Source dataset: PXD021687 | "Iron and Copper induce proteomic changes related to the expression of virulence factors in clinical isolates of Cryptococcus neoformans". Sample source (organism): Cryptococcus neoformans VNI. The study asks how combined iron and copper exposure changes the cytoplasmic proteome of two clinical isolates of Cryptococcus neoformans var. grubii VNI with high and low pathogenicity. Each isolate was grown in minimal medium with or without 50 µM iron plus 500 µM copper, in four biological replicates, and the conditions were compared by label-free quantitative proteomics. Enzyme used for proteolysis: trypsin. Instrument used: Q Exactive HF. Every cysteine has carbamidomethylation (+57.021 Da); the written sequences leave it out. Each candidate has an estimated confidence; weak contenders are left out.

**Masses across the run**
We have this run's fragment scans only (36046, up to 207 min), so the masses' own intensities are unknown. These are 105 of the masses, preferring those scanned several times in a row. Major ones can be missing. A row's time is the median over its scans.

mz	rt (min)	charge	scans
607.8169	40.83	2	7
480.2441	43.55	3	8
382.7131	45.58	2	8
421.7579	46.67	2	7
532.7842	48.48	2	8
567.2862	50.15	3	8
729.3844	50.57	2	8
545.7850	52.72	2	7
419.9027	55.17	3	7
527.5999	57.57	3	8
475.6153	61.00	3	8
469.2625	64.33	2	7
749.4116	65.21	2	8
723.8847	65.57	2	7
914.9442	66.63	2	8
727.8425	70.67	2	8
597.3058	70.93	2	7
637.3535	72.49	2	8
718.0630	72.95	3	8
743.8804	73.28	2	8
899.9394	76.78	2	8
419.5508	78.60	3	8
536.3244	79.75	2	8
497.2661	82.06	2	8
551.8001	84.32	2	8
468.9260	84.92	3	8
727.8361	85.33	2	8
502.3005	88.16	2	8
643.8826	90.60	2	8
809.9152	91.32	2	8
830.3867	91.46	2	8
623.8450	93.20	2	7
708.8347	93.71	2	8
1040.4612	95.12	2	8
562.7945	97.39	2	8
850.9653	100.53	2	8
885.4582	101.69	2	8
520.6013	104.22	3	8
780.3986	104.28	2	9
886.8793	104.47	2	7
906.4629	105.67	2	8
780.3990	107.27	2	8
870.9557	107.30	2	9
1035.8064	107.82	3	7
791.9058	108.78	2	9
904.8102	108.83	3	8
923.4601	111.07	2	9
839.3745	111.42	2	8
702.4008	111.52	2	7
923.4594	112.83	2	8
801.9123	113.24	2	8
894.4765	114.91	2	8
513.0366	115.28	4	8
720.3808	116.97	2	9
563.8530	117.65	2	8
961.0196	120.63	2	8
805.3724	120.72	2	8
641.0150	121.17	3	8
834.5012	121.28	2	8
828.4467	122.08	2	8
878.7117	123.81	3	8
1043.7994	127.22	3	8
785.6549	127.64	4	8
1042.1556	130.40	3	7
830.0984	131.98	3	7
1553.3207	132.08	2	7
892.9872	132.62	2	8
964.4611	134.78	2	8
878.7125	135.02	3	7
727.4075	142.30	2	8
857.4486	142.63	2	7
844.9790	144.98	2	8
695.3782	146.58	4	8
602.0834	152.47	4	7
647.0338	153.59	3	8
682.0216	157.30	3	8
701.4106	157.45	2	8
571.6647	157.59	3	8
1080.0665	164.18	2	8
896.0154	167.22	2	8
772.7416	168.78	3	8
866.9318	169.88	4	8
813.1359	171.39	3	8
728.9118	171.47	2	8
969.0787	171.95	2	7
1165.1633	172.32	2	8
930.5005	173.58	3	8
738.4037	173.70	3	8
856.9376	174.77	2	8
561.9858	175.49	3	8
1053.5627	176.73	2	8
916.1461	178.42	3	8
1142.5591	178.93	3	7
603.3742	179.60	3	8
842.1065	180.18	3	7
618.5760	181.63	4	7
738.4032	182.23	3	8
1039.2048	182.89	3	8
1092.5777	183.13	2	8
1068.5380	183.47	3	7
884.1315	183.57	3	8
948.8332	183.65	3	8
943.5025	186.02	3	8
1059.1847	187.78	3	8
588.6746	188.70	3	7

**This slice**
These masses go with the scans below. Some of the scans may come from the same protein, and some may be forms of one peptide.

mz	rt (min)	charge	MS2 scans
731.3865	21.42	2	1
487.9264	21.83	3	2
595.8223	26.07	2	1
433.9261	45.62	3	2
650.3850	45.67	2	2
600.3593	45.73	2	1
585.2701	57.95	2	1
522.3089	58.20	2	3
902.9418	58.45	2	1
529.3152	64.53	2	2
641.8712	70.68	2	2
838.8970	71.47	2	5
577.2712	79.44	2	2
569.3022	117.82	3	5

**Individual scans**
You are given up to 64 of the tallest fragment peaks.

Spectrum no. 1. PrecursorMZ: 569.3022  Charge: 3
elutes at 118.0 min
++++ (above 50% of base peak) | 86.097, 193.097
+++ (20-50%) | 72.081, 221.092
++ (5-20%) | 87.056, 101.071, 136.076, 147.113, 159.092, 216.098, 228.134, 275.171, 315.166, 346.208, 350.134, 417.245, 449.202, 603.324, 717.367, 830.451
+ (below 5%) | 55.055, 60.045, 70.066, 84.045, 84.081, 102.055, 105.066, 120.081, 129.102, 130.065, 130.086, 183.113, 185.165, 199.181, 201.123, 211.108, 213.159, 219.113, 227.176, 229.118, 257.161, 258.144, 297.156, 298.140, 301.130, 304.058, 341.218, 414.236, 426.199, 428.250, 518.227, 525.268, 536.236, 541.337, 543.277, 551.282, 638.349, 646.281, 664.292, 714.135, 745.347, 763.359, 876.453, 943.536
Ranking:
1. GYEVSQVLLNWAAQK (99%)
From: Aldose reductase (CNAG_05521, J9VWX4)
Fragment assignments:
60.045: imm(S)
72.081: imm(V)
84.045: imm(E-H2O)
84.081: imm(K-NH3)
86.097: imm(L/I)
87.056: imm(N)
101.071: imm(Q)
102.055: imm(E)
129.102: y1-H2O
130.086: y1-NH3
136.076: imm(Y)
147.113: y1
159.092: imm(W)
185.165: int. VL-CO
193.097: a2
199.181: int. LL-CO
201.123: int. EV-CO
211.108: int. EV-H2O
213.159: int. VL
216.098: int. SQ
221.092: b2
227.176: int. LL
228.134: int. QV
229.118: int. EV
257.161: y2-H2O
258.144: y2-NH3
275.171: y2
297.156: int. VSQ-H2O
301.130: int. NW
315.166: int. VSQ
341.218: int. QVL
346.208: y3
350.134: b3
414.236: int. VSQV
417.245: y4
428.250: int. SQVL
449.202: b4
518.227: b5-H2O
536.236: b5
603.324: y5
646.281: b6-H2O
664.292: b6
717.367: y6
745.347: b7-H2O
763.359: b7
830.451: y7
876.453: b8
943.536: y8

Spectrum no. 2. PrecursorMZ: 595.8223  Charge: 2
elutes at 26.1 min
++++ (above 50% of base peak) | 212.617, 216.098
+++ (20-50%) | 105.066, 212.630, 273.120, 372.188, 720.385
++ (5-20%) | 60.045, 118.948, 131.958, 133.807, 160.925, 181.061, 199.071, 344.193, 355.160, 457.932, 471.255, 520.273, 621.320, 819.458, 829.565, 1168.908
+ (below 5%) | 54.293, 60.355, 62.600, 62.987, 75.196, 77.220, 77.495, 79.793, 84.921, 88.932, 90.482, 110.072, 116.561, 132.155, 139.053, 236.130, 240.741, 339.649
Ranking:
1. SQGVVVTTSANK (99%)
From: Aldose reductase (CNAG_05521, J9VWX4)
Fragment assignments:
60.045: a1
199.071: b2-NH3
216.098: b2
273.120: b3
344.193: a4
355.160: b4-NH3
372.188: b4
471.255: b5
520.273: y5
621.320: y6
720.385: y7
819.458: y8

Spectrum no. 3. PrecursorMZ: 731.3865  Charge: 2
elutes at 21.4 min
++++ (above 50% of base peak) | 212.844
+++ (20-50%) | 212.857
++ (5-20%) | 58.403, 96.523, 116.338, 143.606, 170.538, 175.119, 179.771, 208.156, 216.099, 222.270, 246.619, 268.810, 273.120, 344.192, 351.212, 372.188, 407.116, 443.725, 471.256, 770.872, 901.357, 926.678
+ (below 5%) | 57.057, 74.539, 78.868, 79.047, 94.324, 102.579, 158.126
Compared with scan 2, this peptide measures about 271.13 Da heavier. The peaks in common include that scan's b2, b3, b4 and b5.
Ranking:
1. SQGVVVTTSANKDR (90%)
From: Aldose reductase (CNAG_05521, J9VWX4)
Fragment assignments:
175.119: y1
216.099: b2
273.120: b3
344.192: a4
372.188: b4
471.256: b5

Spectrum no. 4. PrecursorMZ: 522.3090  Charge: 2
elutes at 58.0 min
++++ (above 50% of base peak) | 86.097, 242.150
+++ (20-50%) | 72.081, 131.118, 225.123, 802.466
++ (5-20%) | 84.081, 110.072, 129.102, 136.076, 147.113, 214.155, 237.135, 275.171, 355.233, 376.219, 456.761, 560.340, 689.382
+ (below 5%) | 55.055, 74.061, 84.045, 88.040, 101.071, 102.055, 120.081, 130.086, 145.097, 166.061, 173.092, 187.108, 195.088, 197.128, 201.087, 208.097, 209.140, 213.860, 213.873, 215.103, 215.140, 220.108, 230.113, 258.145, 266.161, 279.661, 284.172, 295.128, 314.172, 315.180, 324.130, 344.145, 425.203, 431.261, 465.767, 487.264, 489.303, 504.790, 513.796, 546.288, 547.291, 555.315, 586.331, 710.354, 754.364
Ranking:
1. LQLEAITQK (99%)
From: Aldose reductase (CNAG_05521, J9VWX4)
Fragment assignments:
74.061: imm(T)
84.045: imm(E-H2O)
84.081: imm(K-NH3)
86.097: imm(L/I)
101.071: imm(Q)
102.055: imm(E)
129.102: y1-H2O
130.086: y1-NH3
147.113: y1
173.092: int. EA-CO
197.128: int. IT-H2O
201.087: int. EA
214.155: a2
215.140: int. IT
225.123: b2-NH3
230.113: int. TQ
242.150: b2
258.145: y2-NH3
275.171: y2
314.172: int. LEA
355.233: b3
376.219: y3
456.761: y8-H2O^2
465.767: y8^2
489.303: y4
513.796: parent-NH3^2
555.315: b5
560.340: y5
689.382: y6
802.466: y7

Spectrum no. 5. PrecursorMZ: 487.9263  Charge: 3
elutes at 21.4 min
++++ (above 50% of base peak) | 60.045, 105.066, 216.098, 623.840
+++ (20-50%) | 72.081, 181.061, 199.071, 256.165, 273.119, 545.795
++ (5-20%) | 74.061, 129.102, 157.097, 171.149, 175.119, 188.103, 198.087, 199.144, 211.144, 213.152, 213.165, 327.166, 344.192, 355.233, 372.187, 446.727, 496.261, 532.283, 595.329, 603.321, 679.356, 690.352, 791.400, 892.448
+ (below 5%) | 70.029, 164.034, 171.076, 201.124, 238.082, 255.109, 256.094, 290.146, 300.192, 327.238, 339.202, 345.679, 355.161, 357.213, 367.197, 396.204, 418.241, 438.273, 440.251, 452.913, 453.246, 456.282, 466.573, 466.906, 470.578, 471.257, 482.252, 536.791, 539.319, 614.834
The same neutral mass as scan 3, in a different charge state and at about the same time. Shared peaks include that scan's b2, b3, b4, b5 and y1.
Ranking:
1. SQGVVVTTSANKDR (99%)
From: Aldose reductase (CNAG_05521, J9VWX4)
Fragment assignments:
60.045: a1
72.081: imm(V)
74.061: imm(T)
129.102: int. GV-CO
157.097: int. GV
171.149: int. VV-CO
175.119: y1
188.103: a2
198.087: b2-H2O
199.071: b2-NH3
199.144: int. VV
201.124: int. VT
216.098: b2
255.109: b3-H2O
256.094: b3-NH3
256.165: int. GVV
273.119: b3
290.146: y2
300.192: int. VVT
344.192: a4
345.679: y6^2
355.161: b4-NH3
355.233: int. GVVV
372.187: b4
396.204: y7^2
418.241: y3
446.727: y8^2
453.246: b5-H2O
471.257: b5
482.252: parent-NH3^3
496.261: y9^2
532.283: y4
536.791: y10-H2O^2
545.795: y10^2
595.329: y11^2
603.321: y5
614.834: y12-H2O^2
623.840: y12^2
679.356: y13-NH3^2
690.352: y6
791.400: y7
892.448: y8

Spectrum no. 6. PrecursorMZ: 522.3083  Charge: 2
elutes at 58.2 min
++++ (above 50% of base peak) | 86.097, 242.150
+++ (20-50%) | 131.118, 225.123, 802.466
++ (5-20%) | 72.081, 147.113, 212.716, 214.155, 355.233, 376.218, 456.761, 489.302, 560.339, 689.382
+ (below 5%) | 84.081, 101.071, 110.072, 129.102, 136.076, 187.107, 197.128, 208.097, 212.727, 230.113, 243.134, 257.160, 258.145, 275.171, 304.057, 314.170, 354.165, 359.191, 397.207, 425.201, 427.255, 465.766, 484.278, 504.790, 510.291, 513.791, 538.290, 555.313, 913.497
The same precursor as scan 4 and at about the same time. Recurring here: scan 4's y1, y2, y3, y4, y5, y6, y7 and y8^2.
Ranking:
1. LQLEAITQK (99%)
From: Aldose reductase (CNAG_05521, J9VWX4)
Fragment assignments:
84.081: imm(K-NH3)
86.097: imm(L/I)
101.071: imm(Q)
129.102: y1-H2O
147.113: y1
214.155: a2
225.123: b2-NH3
230.113: int. TQ
242.150: b2
243.134: int. LE
257.160: y2-H2O
258.145: y2-NH3
275.171: y2
314.170: int. LEA
355.233: b3
359.191: y3-NH3
376.218: y3
427.255: int. LEAI
456.761: y8-H2O^2
465.766: y8^2
484.278: b4
489.302: y4
513.791: parent-NH3^2
538.290: b5-NH3
555.313: b5
560.339: y5
689.382: y6
802.466: y7
913.497: y8-NH3

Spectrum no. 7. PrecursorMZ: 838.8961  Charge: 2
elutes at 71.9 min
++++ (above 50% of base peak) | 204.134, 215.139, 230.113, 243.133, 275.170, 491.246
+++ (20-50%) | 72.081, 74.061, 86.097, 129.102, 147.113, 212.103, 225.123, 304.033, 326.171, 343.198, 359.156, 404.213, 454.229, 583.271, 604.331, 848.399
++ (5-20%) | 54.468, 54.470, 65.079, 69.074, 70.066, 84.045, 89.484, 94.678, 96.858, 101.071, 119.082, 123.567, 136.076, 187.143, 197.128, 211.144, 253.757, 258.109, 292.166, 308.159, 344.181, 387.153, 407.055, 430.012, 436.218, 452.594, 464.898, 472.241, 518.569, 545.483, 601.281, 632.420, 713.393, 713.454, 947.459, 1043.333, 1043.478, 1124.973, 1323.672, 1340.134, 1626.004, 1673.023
Ranking:
1. ELTQEEVDEISEAGK (99%)
From: Aldose reductase (CNAG_05521, J9VWX4)
Fragment assignments:
72.081: imm(V)
74.061: imm(T)
84.045: imm(E-H2O)
86.097: imm(L/I)
101.071: imm(Q)
129.102: y1-H2O
147.113: y1
204.134: y2
212.103: int. TQ-H2O
215.139: a2
225.123: b2-H2O
230.113: int. TQ
243.133: b2
258.109: int. QE
275.170: y3
326.171: b3-H2O
343.198: int. LTQ
344.181: b3
359.156: int. TQE
387.153: int. QEE
404.213: y4
454.229: b4-H2O
472.241: b4
491.246: y5
583.271: b5-H2O
601.281: b5
604.331: y6
848.399: y8
947.459: y9

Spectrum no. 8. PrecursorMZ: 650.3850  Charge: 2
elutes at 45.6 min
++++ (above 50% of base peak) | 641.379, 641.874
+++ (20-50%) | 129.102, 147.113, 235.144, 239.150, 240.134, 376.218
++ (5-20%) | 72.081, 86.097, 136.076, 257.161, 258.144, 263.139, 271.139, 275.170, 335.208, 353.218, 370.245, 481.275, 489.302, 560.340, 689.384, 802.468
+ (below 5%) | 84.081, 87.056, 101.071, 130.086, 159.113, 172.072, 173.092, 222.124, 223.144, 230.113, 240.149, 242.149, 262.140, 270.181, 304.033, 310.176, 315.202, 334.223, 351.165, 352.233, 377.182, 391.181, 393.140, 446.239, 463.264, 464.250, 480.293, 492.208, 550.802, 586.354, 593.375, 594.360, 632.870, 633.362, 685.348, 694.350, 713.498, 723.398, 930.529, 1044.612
Relative to scan 4, the neutral mass is about 256.15 Da heavier. The peaks in common include scan 4's y1, y2, y3, y4, y5, y6 and y7.
Ranking:
1. QKLQLEAITQK (99%)
From: Aldose reductase (CNAG_05521, J9VWX4)
Fragment assignments:
84.081: imm(K-NH3)
86.097: imm(L/I)
101.071: a1
129.102: y1-H2O
130.086: y1-NH3
147.113: y1
230.113: int. TQ
239.150: b2-H2O
240.134: b2-NH3
242.149: int. LQ
257.161: b2
258.144: y2-NH3
275.170: y2
352.233: b3-H2O
353.218: b3-NH3
370.245: b3
376.218: y3
480.293: b4-H2O
481.275: b4-NH3
489.302: y4
560.340: y5
586.354: y10^2
593.375: b5-H2O
594.360: b5-NH3
641.379: parent-H2O^2
641.874: parent-NH3^2
689.384: y6
723.398: b6-NH3
802.468: y7
930.529: y8

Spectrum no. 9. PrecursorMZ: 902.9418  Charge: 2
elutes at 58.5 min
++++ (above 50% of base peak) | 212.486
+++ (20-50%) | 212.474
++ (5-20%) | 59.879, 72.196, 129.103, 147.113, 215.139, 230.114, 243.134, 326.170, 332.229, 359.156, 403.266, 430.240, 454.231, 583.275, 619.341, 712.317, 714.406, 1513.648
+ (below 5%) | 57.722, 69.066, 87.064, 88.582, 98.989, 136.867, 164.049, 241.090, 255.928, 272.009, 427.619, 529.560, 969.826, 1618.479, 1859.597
Compared with scan 7, this peptide measures about 128.09 Da heavier. Recurring here: that scan's b2 and y1. Shifted by that mass: scan 7's y2 to 332.229 (y3 here), y3 to 403.266 (y4 here), y5 to 619.341 (y6 here).
Ranking:
1. ELTQEEVDEISEAGKK (90%)
From: Aldose reductase (CNAG_05521, J9VWX4)
Fragment assignments:
129.103: y1-H2O
147.113: y1
215.139: a2
243.134: b2
326.170: b3-H2O
332.229: y3
359.156: int. TQE
403.266: y4
454.231: b4-H2O
583.275: b5-H2O
619.341: y6
712.317: b6-H2O
1513.648: b14-NH3

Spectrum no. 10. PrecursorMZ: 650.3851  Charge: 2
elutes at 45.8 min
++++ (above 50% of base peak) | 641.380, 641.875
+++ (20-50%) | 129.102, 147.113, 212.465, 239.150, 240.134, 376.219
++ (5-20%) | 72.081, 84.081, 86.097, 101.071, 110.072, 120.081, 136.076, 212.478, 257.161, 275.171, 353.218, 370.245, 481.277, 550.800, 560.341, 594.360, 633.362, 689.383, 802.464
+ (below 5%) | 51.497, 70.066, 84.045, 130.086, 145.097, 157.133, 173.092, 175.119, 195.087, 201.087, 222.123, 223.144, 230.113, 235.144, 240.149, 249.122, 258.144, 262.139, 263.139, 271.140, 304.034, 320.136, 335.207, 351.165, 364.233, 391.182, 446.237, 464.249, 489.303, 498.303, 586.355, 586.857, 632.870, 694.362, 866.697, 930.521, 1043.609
The same precursor as scan 8 and at about the same time. Recurring here: scan 8's y2, y3, y4, y5, y6, y7, y8 and y10^2.
Ranking:
1. QKLQLEAITQK (99%)
From: Aldose reductase (CNAG_05521, J9VWX4)
Fragment assignments:
84.045: imm(E-H2O)
84.081: imm(K-NH3)
86.097: imm(L/I)
101.071: a1
129.102: y1-H2O
130.086: y1-NH3
147.113: y1
173.092: int. EA-CO
201.087: int. EA
230.113: int. TQ
239.150: b2-H2O
240.134: b2-NH3
257.161: b2
258.144: y2-NH3
275.171: y2
353.218: b3-NH3
370.245: b3
376.219: y3
481.277: b4-NH3
489.303: y4
498.303: b4
560.341: y5
586.355: y10^2
594.360: b5-NH3
641.380: parent-H2O^2
641.875: parent-NH3^2
689.383: y6
802.464: y7
930.521: y8
1043.609: y9

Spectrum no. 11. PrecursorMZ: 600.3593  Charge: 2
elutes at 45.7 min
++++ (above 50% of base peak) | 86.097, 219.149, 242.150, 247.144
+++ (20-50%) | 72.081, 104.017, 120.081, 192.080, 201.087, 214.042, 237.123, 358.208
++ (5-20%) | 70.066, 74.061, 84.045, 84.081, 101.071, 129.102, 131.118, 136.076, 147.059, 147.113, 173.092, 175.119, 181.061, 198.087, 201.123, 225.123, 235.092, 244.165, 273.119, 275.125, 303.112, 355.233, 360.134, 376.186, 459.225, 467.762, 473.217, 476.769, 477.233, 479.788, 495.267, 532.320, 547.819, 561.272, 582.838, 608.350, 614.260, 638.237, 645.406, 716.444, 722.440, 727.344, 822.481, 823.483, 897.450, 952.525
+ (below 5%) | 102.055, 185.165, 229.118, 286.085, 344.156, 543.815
Compared with scan 4, this peptide measures about 156.10 Da heavier. Shared peaks include scan 4's b2 and b3. Shifted by that mass, divided by the ion's charge: scan 4's y3 to 532.320 (y4 here), y4 to 645.406 (y5 here), y5 to 716.444 (y6 here), y8^2 to 543.815 (y9^2 here).
Ranking:
1. LQLEAITQKR (99%)
From: Aldose reductase (CNAG_05521, J9VWX4)
Fragment assignments:
74.061: imm(T)
84.045: imm(E-H2O)
84.081: imm(K-NH3)
86.097: imm(L/I)
101.071: imm(Q)
102.055: imm(E)
175.119: y1
225.123: b2-NH3
242.150: b2
355.233: b3
358.208: int. TQK
479.788: y8^2
532.320: y4
543.815: y9^2
645.406: y5
716.444: y6
Another precursor seems to contribute: FVETIINHPK, charge 2, m/z 599.33; its peaks: y1 147.113, y2 244.165, b2 247.144, b3 376.186, b4 477.233, y4 495.267, y5 608.350, y7 822.481

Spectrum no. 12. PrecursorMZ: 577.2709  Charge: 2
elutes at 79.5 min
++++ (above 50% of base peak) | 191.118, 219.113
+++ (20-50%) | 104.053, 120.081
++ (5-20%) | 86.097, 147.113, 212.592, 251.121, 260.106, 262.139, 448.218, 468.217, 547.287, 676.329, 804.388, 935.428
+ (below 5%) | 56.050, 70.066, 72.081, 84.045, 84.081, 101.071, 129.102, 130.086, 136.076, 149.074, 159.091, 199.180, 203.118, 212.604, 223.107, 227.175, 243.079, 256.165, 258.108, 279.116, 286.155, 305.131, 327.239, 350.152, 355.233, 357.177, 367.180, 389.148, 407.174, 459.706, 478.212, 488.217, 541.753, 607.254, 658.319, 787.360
Ranking:
1. AFMQEVWDK (99%)
From: Aldose reductase (CNAG_05521, J9VWX4)
Fragment assignments:
72.081: imm(V)
84.045: imm(E-H2O)
84.081: imm(K-NH3)
101.071: imm(Q)
104.053: imm(M)
120.081: imm(F)
129.102: y1-H2O
130.086: y1-NH3
147.113: y1
159.091: imm(W)
191.118: a2
219.113: b2
251.121: int. FM-CO
258.108: int. QE
260.106: int. MQ
262.139: y2
279.116: int. FM
286.155: int. VW
350.152: b3
357.177: int. QEV
389.148: int. MQE
407.174: int. FMQ
448.218: y3
459.706: y7-NH3^2
468.217: y7^2
478.212: b4
488.217: int. MQEV
541.753: y8^2
547.287: y4
607.254: b5
658.319: y5-H2O
676.329: y5
787.360: y6-NH3
804.388: y6
935.428: y7

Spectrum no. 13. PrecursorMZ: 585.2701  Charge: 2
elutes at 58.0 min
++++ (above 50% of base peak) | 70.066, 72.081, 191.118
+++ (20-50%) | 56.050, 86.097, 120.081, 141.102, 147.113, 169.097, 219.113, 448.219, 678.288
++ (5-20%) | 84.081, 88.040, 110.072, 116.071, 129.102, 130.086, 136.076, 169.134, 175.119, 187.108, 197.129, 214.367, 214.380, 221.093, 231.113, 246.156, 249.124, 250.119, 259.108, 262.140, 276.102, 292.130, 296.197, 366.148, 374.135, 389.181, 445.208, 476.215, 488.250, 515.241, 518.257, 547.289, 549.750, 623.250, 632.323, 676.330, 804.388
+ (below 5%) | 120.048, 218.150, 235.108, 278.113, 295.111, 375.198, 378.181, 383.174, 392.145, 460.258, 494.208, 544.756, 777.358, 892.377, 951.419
Against scan 12, the neutral mass is about 16.00 Da heavier. Shared peaks include that scan's b2, y1, y2, y3, y4, y5 and y6. Moved by the same mass, divided by the ion's charge: that scan's b3 to 366.148, b4 to 494.208, b5 to 623.250, y7 to 951.419, y7^2 to 476.215.
Ranking:
1. AFM[+15.9949]QEVWDK (99%)
From: Aldose reductase (CNAG_05521, J9VWX4)
Fragment assignments:
72.081: imm(V)
84.081: imm(K-NH3)
88.040: imm(D)
120.081: imm(F)
129.102: y1-H2O
130.086: y1-NH3
147.113: y1
191.118: a2
219.113: b2
262.140: y2
366.148: b3
448.219: y3
476.215: y7^2
494.208: b4
547.289: y4
549.750: y8^2
623.250: b5
676.330: y5
804.388: y6
951.419: y7

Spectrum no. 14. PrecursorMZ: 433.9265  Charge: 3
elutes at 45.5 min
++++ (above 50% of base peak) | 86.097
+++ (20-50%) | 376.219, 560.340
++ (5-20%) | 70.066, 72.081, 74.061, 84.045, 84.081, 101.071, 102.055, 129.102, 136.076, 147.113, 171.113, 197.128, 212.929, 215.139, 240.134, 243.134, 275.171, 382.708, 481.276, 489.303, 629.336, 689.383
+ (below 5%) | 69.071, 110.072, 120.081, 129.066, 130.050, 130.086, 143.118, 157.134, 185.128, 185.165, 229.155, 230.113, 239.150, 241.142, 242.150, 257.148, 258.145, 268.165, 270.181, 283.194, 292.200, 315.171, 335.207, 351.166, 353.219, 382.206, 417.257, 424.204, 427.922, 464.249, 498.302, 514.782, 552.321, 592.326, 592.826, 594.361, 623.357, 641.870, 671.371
The same neutral mass as scan 10, in a different charge state and at about the same time. Recurring here: that scan's b4, y1, y2, y3, y4, y5 and y6.
Ranking:
1. QKLQLEAITQK (99%)
From: Aldose reductase (CNAG_05521, J9VWX4)
Fragment assignments:
74.061: y1^2
84.045: imm(E-H2O)
84.081: imm(K-NH3)
86.097: imm(L/I)
101.071: a1
102.055: imm(E)
120.081: b2-H2O^2
129.102: y1-H2O
130.086: y1-NH3
147.113: y1
157.134: int. AI-CO
185.128: int. AI
197.128: int. IT-H2O
215.139: int. IT
230.113: int. TQ
239.150: b2-H2O
240.134: b2-NH3
241.142: b4-NH3^2
242.150: int. LQ
243.134: int. LE
258.145: y2-NH3
275.171: y2
353.219: b3-NH3
376.219: y3
427.922: parent-H2O^3
481.276: b4-NH3
489.303: y4
498.302: b4
560.340: y5
594.361: b5-NH3
671.371: y6-H2O
689.383: y6

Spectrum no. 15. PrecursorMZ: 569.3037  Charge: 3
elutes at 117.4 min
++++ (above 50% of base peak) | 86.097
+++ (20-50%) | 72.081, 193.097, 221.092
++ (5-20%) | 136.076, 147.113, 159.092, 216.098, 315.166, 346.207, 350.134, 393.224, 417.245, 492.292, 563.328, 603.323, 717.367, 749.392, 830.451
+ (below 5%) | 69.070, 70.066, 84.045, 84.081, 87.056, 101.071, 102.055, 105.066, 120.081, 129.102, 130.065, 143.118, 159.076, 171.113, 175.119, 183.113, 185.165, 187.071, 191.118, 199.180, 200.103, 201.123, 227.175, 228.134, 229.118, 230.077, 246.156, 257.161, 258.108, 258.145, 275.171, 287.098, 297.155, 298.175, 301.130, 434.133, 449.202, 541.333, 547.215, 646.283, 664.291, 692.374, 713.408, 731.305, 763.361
Same precursor as scan 1. The peaks in common include scan 1's b7, y1, y2, y3, y4, y5, y6 and y7.
Ranking:
1. GYEVSQVLLNWAAQK (99%)
From: Aldose reductase (CNAG_05521, J9VWX4)
Fragment assignments:
72.081: imm(V)
84.045: imm(E-H2O)
84.081: imm(K-NH3)
86.097: imm(L/I)
87.056: imm(N)
101.071: imm(Q)
102.055: imm(E)
129.102: y1-H2O
136.076: imm(Y)
147.113: y1
159.092: imm(W)
193.097: a2
199.180: int. LL-CO
200.103: int. AQ
201.123: int. EV-CO
216.098: int. SQ
221.092: b2
227.175: int. LL
228.134: int. QV
229.118: int. EV
257.161: y2-H2O
258.145: y2-NH3
275.171: y2
297.155: int. VSQ-H2O
301.130: int. NW
315.166: int. VSQ
346.207: y3
350.134: b3
417.245: y4
449.202: b4
603.323: y5
646.283: b6-H2O
664.291: b6
717.367: y6
763.361: b7
830.451: y7

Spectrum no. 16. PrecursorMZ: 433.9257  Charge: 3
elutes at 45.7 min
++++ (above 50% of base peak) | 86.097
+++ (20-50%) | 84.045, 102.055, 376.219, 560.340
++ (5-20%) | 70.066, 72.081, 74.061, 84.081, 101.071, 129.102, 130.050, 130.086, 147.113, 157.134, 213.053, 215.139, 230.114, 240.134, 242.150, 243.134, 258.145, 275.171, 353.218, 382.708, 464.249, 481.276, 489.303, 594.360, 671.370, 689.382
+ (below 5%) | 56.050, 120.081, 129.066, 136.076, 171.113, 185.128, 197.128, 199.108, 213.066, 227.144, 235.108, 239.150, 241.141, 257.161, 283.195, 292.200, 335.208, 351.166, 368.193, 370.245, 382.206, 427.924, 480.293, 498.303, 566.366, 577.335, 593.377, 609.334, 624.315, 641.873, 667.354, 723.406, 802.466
The same neutral mass as scan 8, in a different charge state and at about the same time. Shared peaks include scan 8's b3, y1, y2, y3, y4, y5, y6 and y7.
Ranking:
1. QKLQLEAITQK (99%)
From: Aldose reductase (CNAG_05521, J9VWX4)
Fragment assignments:
74.061: y1^2
84.045: imm(E-H2O)
84.081: imm(K-NH3)
86.097: imm(L/I)
101.071: a1
102.055: imm(E)
120.081: b2-H2O^2
129.102: y1-H2O
130.086: y1-NH3
147.113: y1
157.134: int. AI-CO
185.128: int. AI
197.128: int. IT-H2O
215.139: int. IT
230.114: int. TQ
239.150: b2-H2O
240.134: b2-NH3
241.141: b4-NH3^2
242.150: int. LQ
243.134: int. LE
257.161: b2
258.145: y2-NH3
275.171: y2
353.218: b3-NH3
370.245: b3
376.219: y3
427.924: parent-H2O^3
480.293: b4-H2O
481.276: b4-NH3
489.303: y4
498.303: b4
560.340: y5
577.335: b10^2
593.377: b5-H2O
594.360: b5-NH3
671.370: y6-H2O
689.382: y6
723.406: b6-NH3
802.466: y7

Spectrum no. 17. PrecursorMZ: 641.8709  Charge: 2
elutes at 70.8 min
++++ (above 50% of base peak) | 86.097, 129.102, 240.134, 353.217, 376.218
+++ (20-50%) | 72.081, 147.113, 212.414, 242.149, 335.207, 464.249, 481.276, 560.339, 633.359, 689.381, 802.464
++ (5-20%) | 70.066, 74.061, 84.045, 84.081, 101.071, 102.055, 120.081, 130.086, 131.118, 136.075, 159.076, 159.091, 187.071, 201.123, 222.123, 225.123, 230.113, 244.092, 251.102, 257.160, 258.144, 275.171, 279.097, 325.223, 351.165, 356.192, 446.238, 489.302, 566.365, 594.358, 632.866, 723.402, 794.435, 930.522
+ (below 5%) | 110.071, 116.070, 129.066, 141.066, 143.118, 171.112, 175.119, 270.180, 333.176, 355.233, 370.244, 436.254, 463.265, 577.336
Against scan 16, the neutral mass is about 17.03 Da lighter. Recurring here: scan 16's y1, y2, y3, y4, y5, y6 and y7. Shifted by that mass: scan 16's b2 to 240.134, b3 to 353.217, b4 to 481.276.
Ranking:
1. [-17.0265]-QKLQLEAITQK (99%)
From: Aldose reductase (CNAG_05521, J9VWX4)
Fragment assignments:
74.061: imm(T)
84.045: a1
84.081: imm(K-NH3)
86.097: imm(L/I)
101.071: imm(Q)
102.055: imm(E)
129.102: y1-H2O
130.086: y1-NH3
147.113: y1
222.123: b2-H2O
230.113: int. TQ
240.134: b2
242.149: int. LQ
257.160: y2-H2O
258.144: y2-NH3
275.171: y2
325.223: a3
335.207: b3-H2O
353.217: b3
355.233: int. LQL
370.244: int. KLQ
376.218: y3
463.265: b4-H2O
464.249: b4-NH3
481.276: b4
489.302: y4
560.339: y5
566.365: a5
577.336: b5-NH3
594.358: b5
632.866: parent-H2O^2
633.359: parent-NH3^2
689.381: y6
723.402: b6
794.435: b7
802.464: y7
930.522: y8

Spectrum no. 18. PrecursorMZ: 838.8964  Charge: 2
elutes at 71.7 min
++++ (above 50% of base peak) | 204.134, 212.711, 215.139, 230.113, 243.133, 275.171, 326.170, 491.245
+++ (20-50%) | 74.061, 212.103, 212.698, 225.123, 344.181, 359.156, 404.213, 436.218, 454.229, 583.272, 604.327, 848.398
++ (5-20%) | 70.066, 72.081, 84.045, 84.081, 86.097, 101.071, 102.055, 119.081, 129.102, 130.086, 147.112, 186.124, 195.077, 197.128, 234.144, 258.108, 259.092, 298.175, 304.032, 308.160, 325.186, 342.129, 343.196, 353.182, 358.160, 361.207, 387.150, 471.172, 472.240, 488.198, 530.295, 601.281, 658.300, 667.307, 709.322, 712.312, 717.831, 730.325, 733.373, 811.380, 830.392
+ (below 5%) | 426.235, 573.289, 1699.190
Same precursor as scan 7 and at about the same time. Shared peaks include that scan's b5, y1, y2, y3, y4, y5, y6 and y8.
Ranking:
1. ELTQEEVDEISEAGK (99%)
From: Aldose reductase (CNAG_05521, J9VWX4)
Fragment assignments:
72.081: imm(V)
74.061: imm(T)
84.045: imm(E-H2O)
84.081: imm(K-NH3)
86.097: imm(L/I)
101.071: imm(Q)
102.055: a1
129.102: y1-H2O
130.086: y1-NH3
147.112: y1
186.124: y2-H2O
204.134: y2
212.103: int. TQ-H2O
215.139: a2
225.123: b2-H2O
230.113: int. TQ
243.133: b2
258.108: int. QE
259.092: int. EE
275.171: y3
325.186: int. LTQ-H2O
326.170: b3-H2O
343.196: int. LTQ
344.181: b3
358.160: int. EEV
359.156: int. TQE
387.150: int. QEE
404.213: y4
454.229: b4-H2O
472.240: b4
488.198: int. TQEE
491.245: y5
573.289: a5
583.272: b5-H2O
601.281: b5
604.327: y6
658.300: y12-H2O^2
667.307: y12^2
709.322: y13-NH3^2
712.312: b6-H2O
717.831: y13^2
730.325: b6
733.373: y7
811.380: b7-H2O
848.398: y8

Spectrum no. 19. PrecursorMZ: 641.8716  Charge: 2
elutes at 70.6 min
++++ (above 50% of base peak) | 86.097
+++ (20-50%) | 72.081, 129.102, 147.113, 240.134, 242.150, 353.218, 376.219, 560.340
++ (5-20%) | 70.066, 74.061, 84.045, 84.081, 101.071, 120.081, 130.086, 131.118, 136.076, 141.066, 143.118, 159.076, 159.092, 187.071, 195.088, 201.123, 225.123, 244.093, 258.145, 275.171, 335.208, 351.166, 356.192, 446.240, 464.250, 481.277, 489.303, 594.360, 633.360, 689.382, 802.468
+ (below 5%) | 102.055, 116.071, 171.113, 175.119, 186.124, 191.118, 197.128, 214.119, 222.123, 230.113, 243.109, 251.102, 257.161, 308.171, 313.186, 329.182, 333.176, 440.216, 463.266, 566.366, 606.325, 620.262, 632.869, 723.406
Same precursor as scan 17 and at about the same time. The peaks in common include scan 17's b6, y1, y2, y3, y4, y5, y6 and y7.
Ranking:
1. [-17.0265]-QKLQLEAITQK (99%)
From: Aldose reductase (CNAG_05521, J9VWX4)
Fragment assignments:
74.061: imm(T)
84.045: a1
84.081: imm(K-NH3)
86.097: imm(L/I)
101.071: imm(Q)
102.055: imm(E)
129.102: y1-H2O
130.086: y1-NH3
147.113: y1
222.123: b2-H2O
230.113: int. TQ
240.134: b2
242.150: int. LQ
257.161: y2-H2O
258.145: y2-NH3
275.171: y2
335.208: b3-H2O
353.218: b3
376.219: y3
463.266: b4-H2O
464.250: b4-NH3
481.277: b4
489.303: y4
560.340: y5
566.366: a5
594.360: b5
632.869: parent-H2O^2
633.360: parent-NH3^2
689.382: y6
723.406: b6
802.468: y7

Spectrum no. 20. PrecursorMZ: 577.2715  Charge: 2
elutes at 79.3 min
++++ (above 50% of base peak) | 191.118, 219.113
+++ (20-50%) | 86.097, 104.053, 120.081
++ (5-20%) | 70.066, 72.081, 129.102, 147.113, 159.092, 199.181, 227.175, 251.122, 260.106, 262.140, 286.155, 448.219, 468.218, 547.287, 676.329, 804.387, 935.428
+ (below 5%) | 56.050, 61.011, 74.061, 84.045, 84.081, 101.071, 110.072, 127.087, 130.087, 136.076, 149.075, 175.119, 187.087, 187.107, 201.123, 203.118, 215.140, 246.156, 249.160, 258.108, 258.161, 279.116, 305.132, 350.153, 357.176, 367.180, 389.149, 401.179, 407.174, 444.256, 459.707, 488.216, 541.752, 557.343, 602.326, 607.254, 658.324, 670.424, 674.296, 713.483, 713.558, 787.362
The same precursor as scan 12 and at about the same time. The peaks in common include that scan's y2, y3, y4, y5, y6, y7, y7^2 and y8^2.
Ranking:
1. AFMQEVWDK (99%)
From: Aldose reductase (CNAG_05521, J9VWX4)
Fragment assignments:
72.081: imm(V)
84.045: imm(E-H2O)
84.081: imm(K-NH3)
101.071: imm(Q)
104.053: imm(M)
120.081: imm(F)
129.102: y1-H2O
130.087: y1-NH3
147.113: y1
159.092: imm(W)
191.118: a2
219.113: b2
251.122: int. FM-CO
258.108: int. QE
258.161: int. VW-CO
260.106: int. MQ
262.140: y2
279.116: int. FM
286.155: int. VW
350.153: b3
357.176: int. QEV
389.149: int. MQE
401.179: int. VWD
407.174: int. FMQ
448.219: y3
459.707: y7-NH3^2
468.218: y7^2
488.216: int. MQEV
541.752: y8^2
547.287: y4
607.254: b5
658.324: y5-H2O
676.329: y5
787.362: y6-NH3
804.387: y6
935.428: y7

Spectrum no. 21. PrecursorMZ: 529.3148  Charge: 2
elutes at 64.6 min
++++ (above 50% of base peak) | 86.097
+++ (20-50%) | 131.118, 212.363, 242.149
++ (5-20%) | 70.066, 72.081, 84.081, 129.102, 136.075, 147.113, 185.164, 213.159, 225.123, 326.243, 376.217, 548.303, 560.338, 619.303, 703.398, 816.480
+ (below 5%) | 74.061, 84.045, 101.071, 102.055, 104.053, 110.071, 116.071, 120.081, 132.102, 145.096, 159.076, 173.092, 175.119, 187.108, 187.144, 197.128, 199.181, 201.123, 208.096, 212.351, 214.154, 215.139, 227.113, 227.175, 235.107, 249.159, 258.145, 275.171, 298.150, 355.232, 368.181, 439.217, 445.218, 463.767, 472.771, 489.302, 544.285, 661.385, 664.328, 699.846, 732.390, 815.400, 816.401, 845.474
Against scan 4, the neutral mass is about 14.01 Da heavier. Recurring here: scan 4's b2, b3, y1, y2, y3, y4 and y5. Shifted by that mass, divided by the ion's charge: scan 4's y6 to 703.398, y7 to 816.480, y8^2 to 472.771.
Ranking:
1. LQLE[+14.0157]AITQK (90%)
From: Aldose reductase (CNAG_05521, J9VWX4)
Fragment assignments:
74.061: imm(T)
84.045: imm(Q-NH3)
84.081: imm(K-NH3)
86.097: imm(L/I)
101.071: imm(Q)
129.102: y1-H2O
147.113: y1
187.144: int. IT-CO
197.128: int. IT-H2O
214.154: a2
215.139: int. IT
225.123: b2-NH3
242.149: b2
258.145: y2-NH3
275.171: y2
355.232: b3
376.217: y3
463.767: y8-H2O^2
472.771: y8^2
489.302: y4
560.338: y5
703.398: y6
816.480: y7

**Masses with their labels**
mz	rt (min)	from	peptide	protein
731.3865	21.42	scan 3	SQGVVVTTSANKDR	Aldose reductase (J9VWX4)
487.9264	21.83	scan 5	SQGVVVTTSANKDR	Aldose reductase (J9VWX4)
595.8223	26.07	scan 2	SQGVVVTTSANK	Aldose reductase (J9VWX4)
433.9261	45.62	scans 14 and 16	QKLQLEAITQK	Aldose reductase (J9VWX4)
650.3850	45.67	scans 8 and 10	QKLQLEAITQK	Aldose reductase (J9VWX4)
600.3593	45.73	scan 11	LQLEAITQKR	Aldose reductase (J9VWX4)
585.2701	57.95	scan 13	AFM[+15.9949]QEVWDK	Aldose reductase (J9VWX4)
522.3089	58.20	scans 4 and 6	LQLEAITQK	Aldose reductase (J9VWX4)
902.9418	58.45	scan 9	ELTQEEVDEISEAGKK	Aldose reductase (J9VWX4)
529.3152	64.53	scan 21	LQLE[+14.0157]AITQK	Aldose reductase (J9VWX4)
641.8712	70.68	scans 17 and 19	[-17.0265]-QKLQLEAITQK	Aldose reductase (J9VWX4)
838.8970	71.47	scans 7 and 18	ELTQEEVDEISEAGK	Aldose reductase (J9VWX4)
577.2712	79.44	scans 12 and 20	AFMQEVWDK	Aldose reductase (J9VWX4)
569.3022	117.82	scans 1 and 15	GYEVSQVLLNWAAQK	Aldose reductase (J9VWX4)

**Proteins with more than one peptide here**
- Scans 1, 2, 3, 4, 5, 6, 7, 8, 9, 10, 11, 12, 13, 14, 15, 16, 17, 18, 19, 20 and 21: 9 peptides of Aldose reductase (CNAG_05521, J9VWX4). These scans cover residues 223-279 and 284-292 of its 295 residues.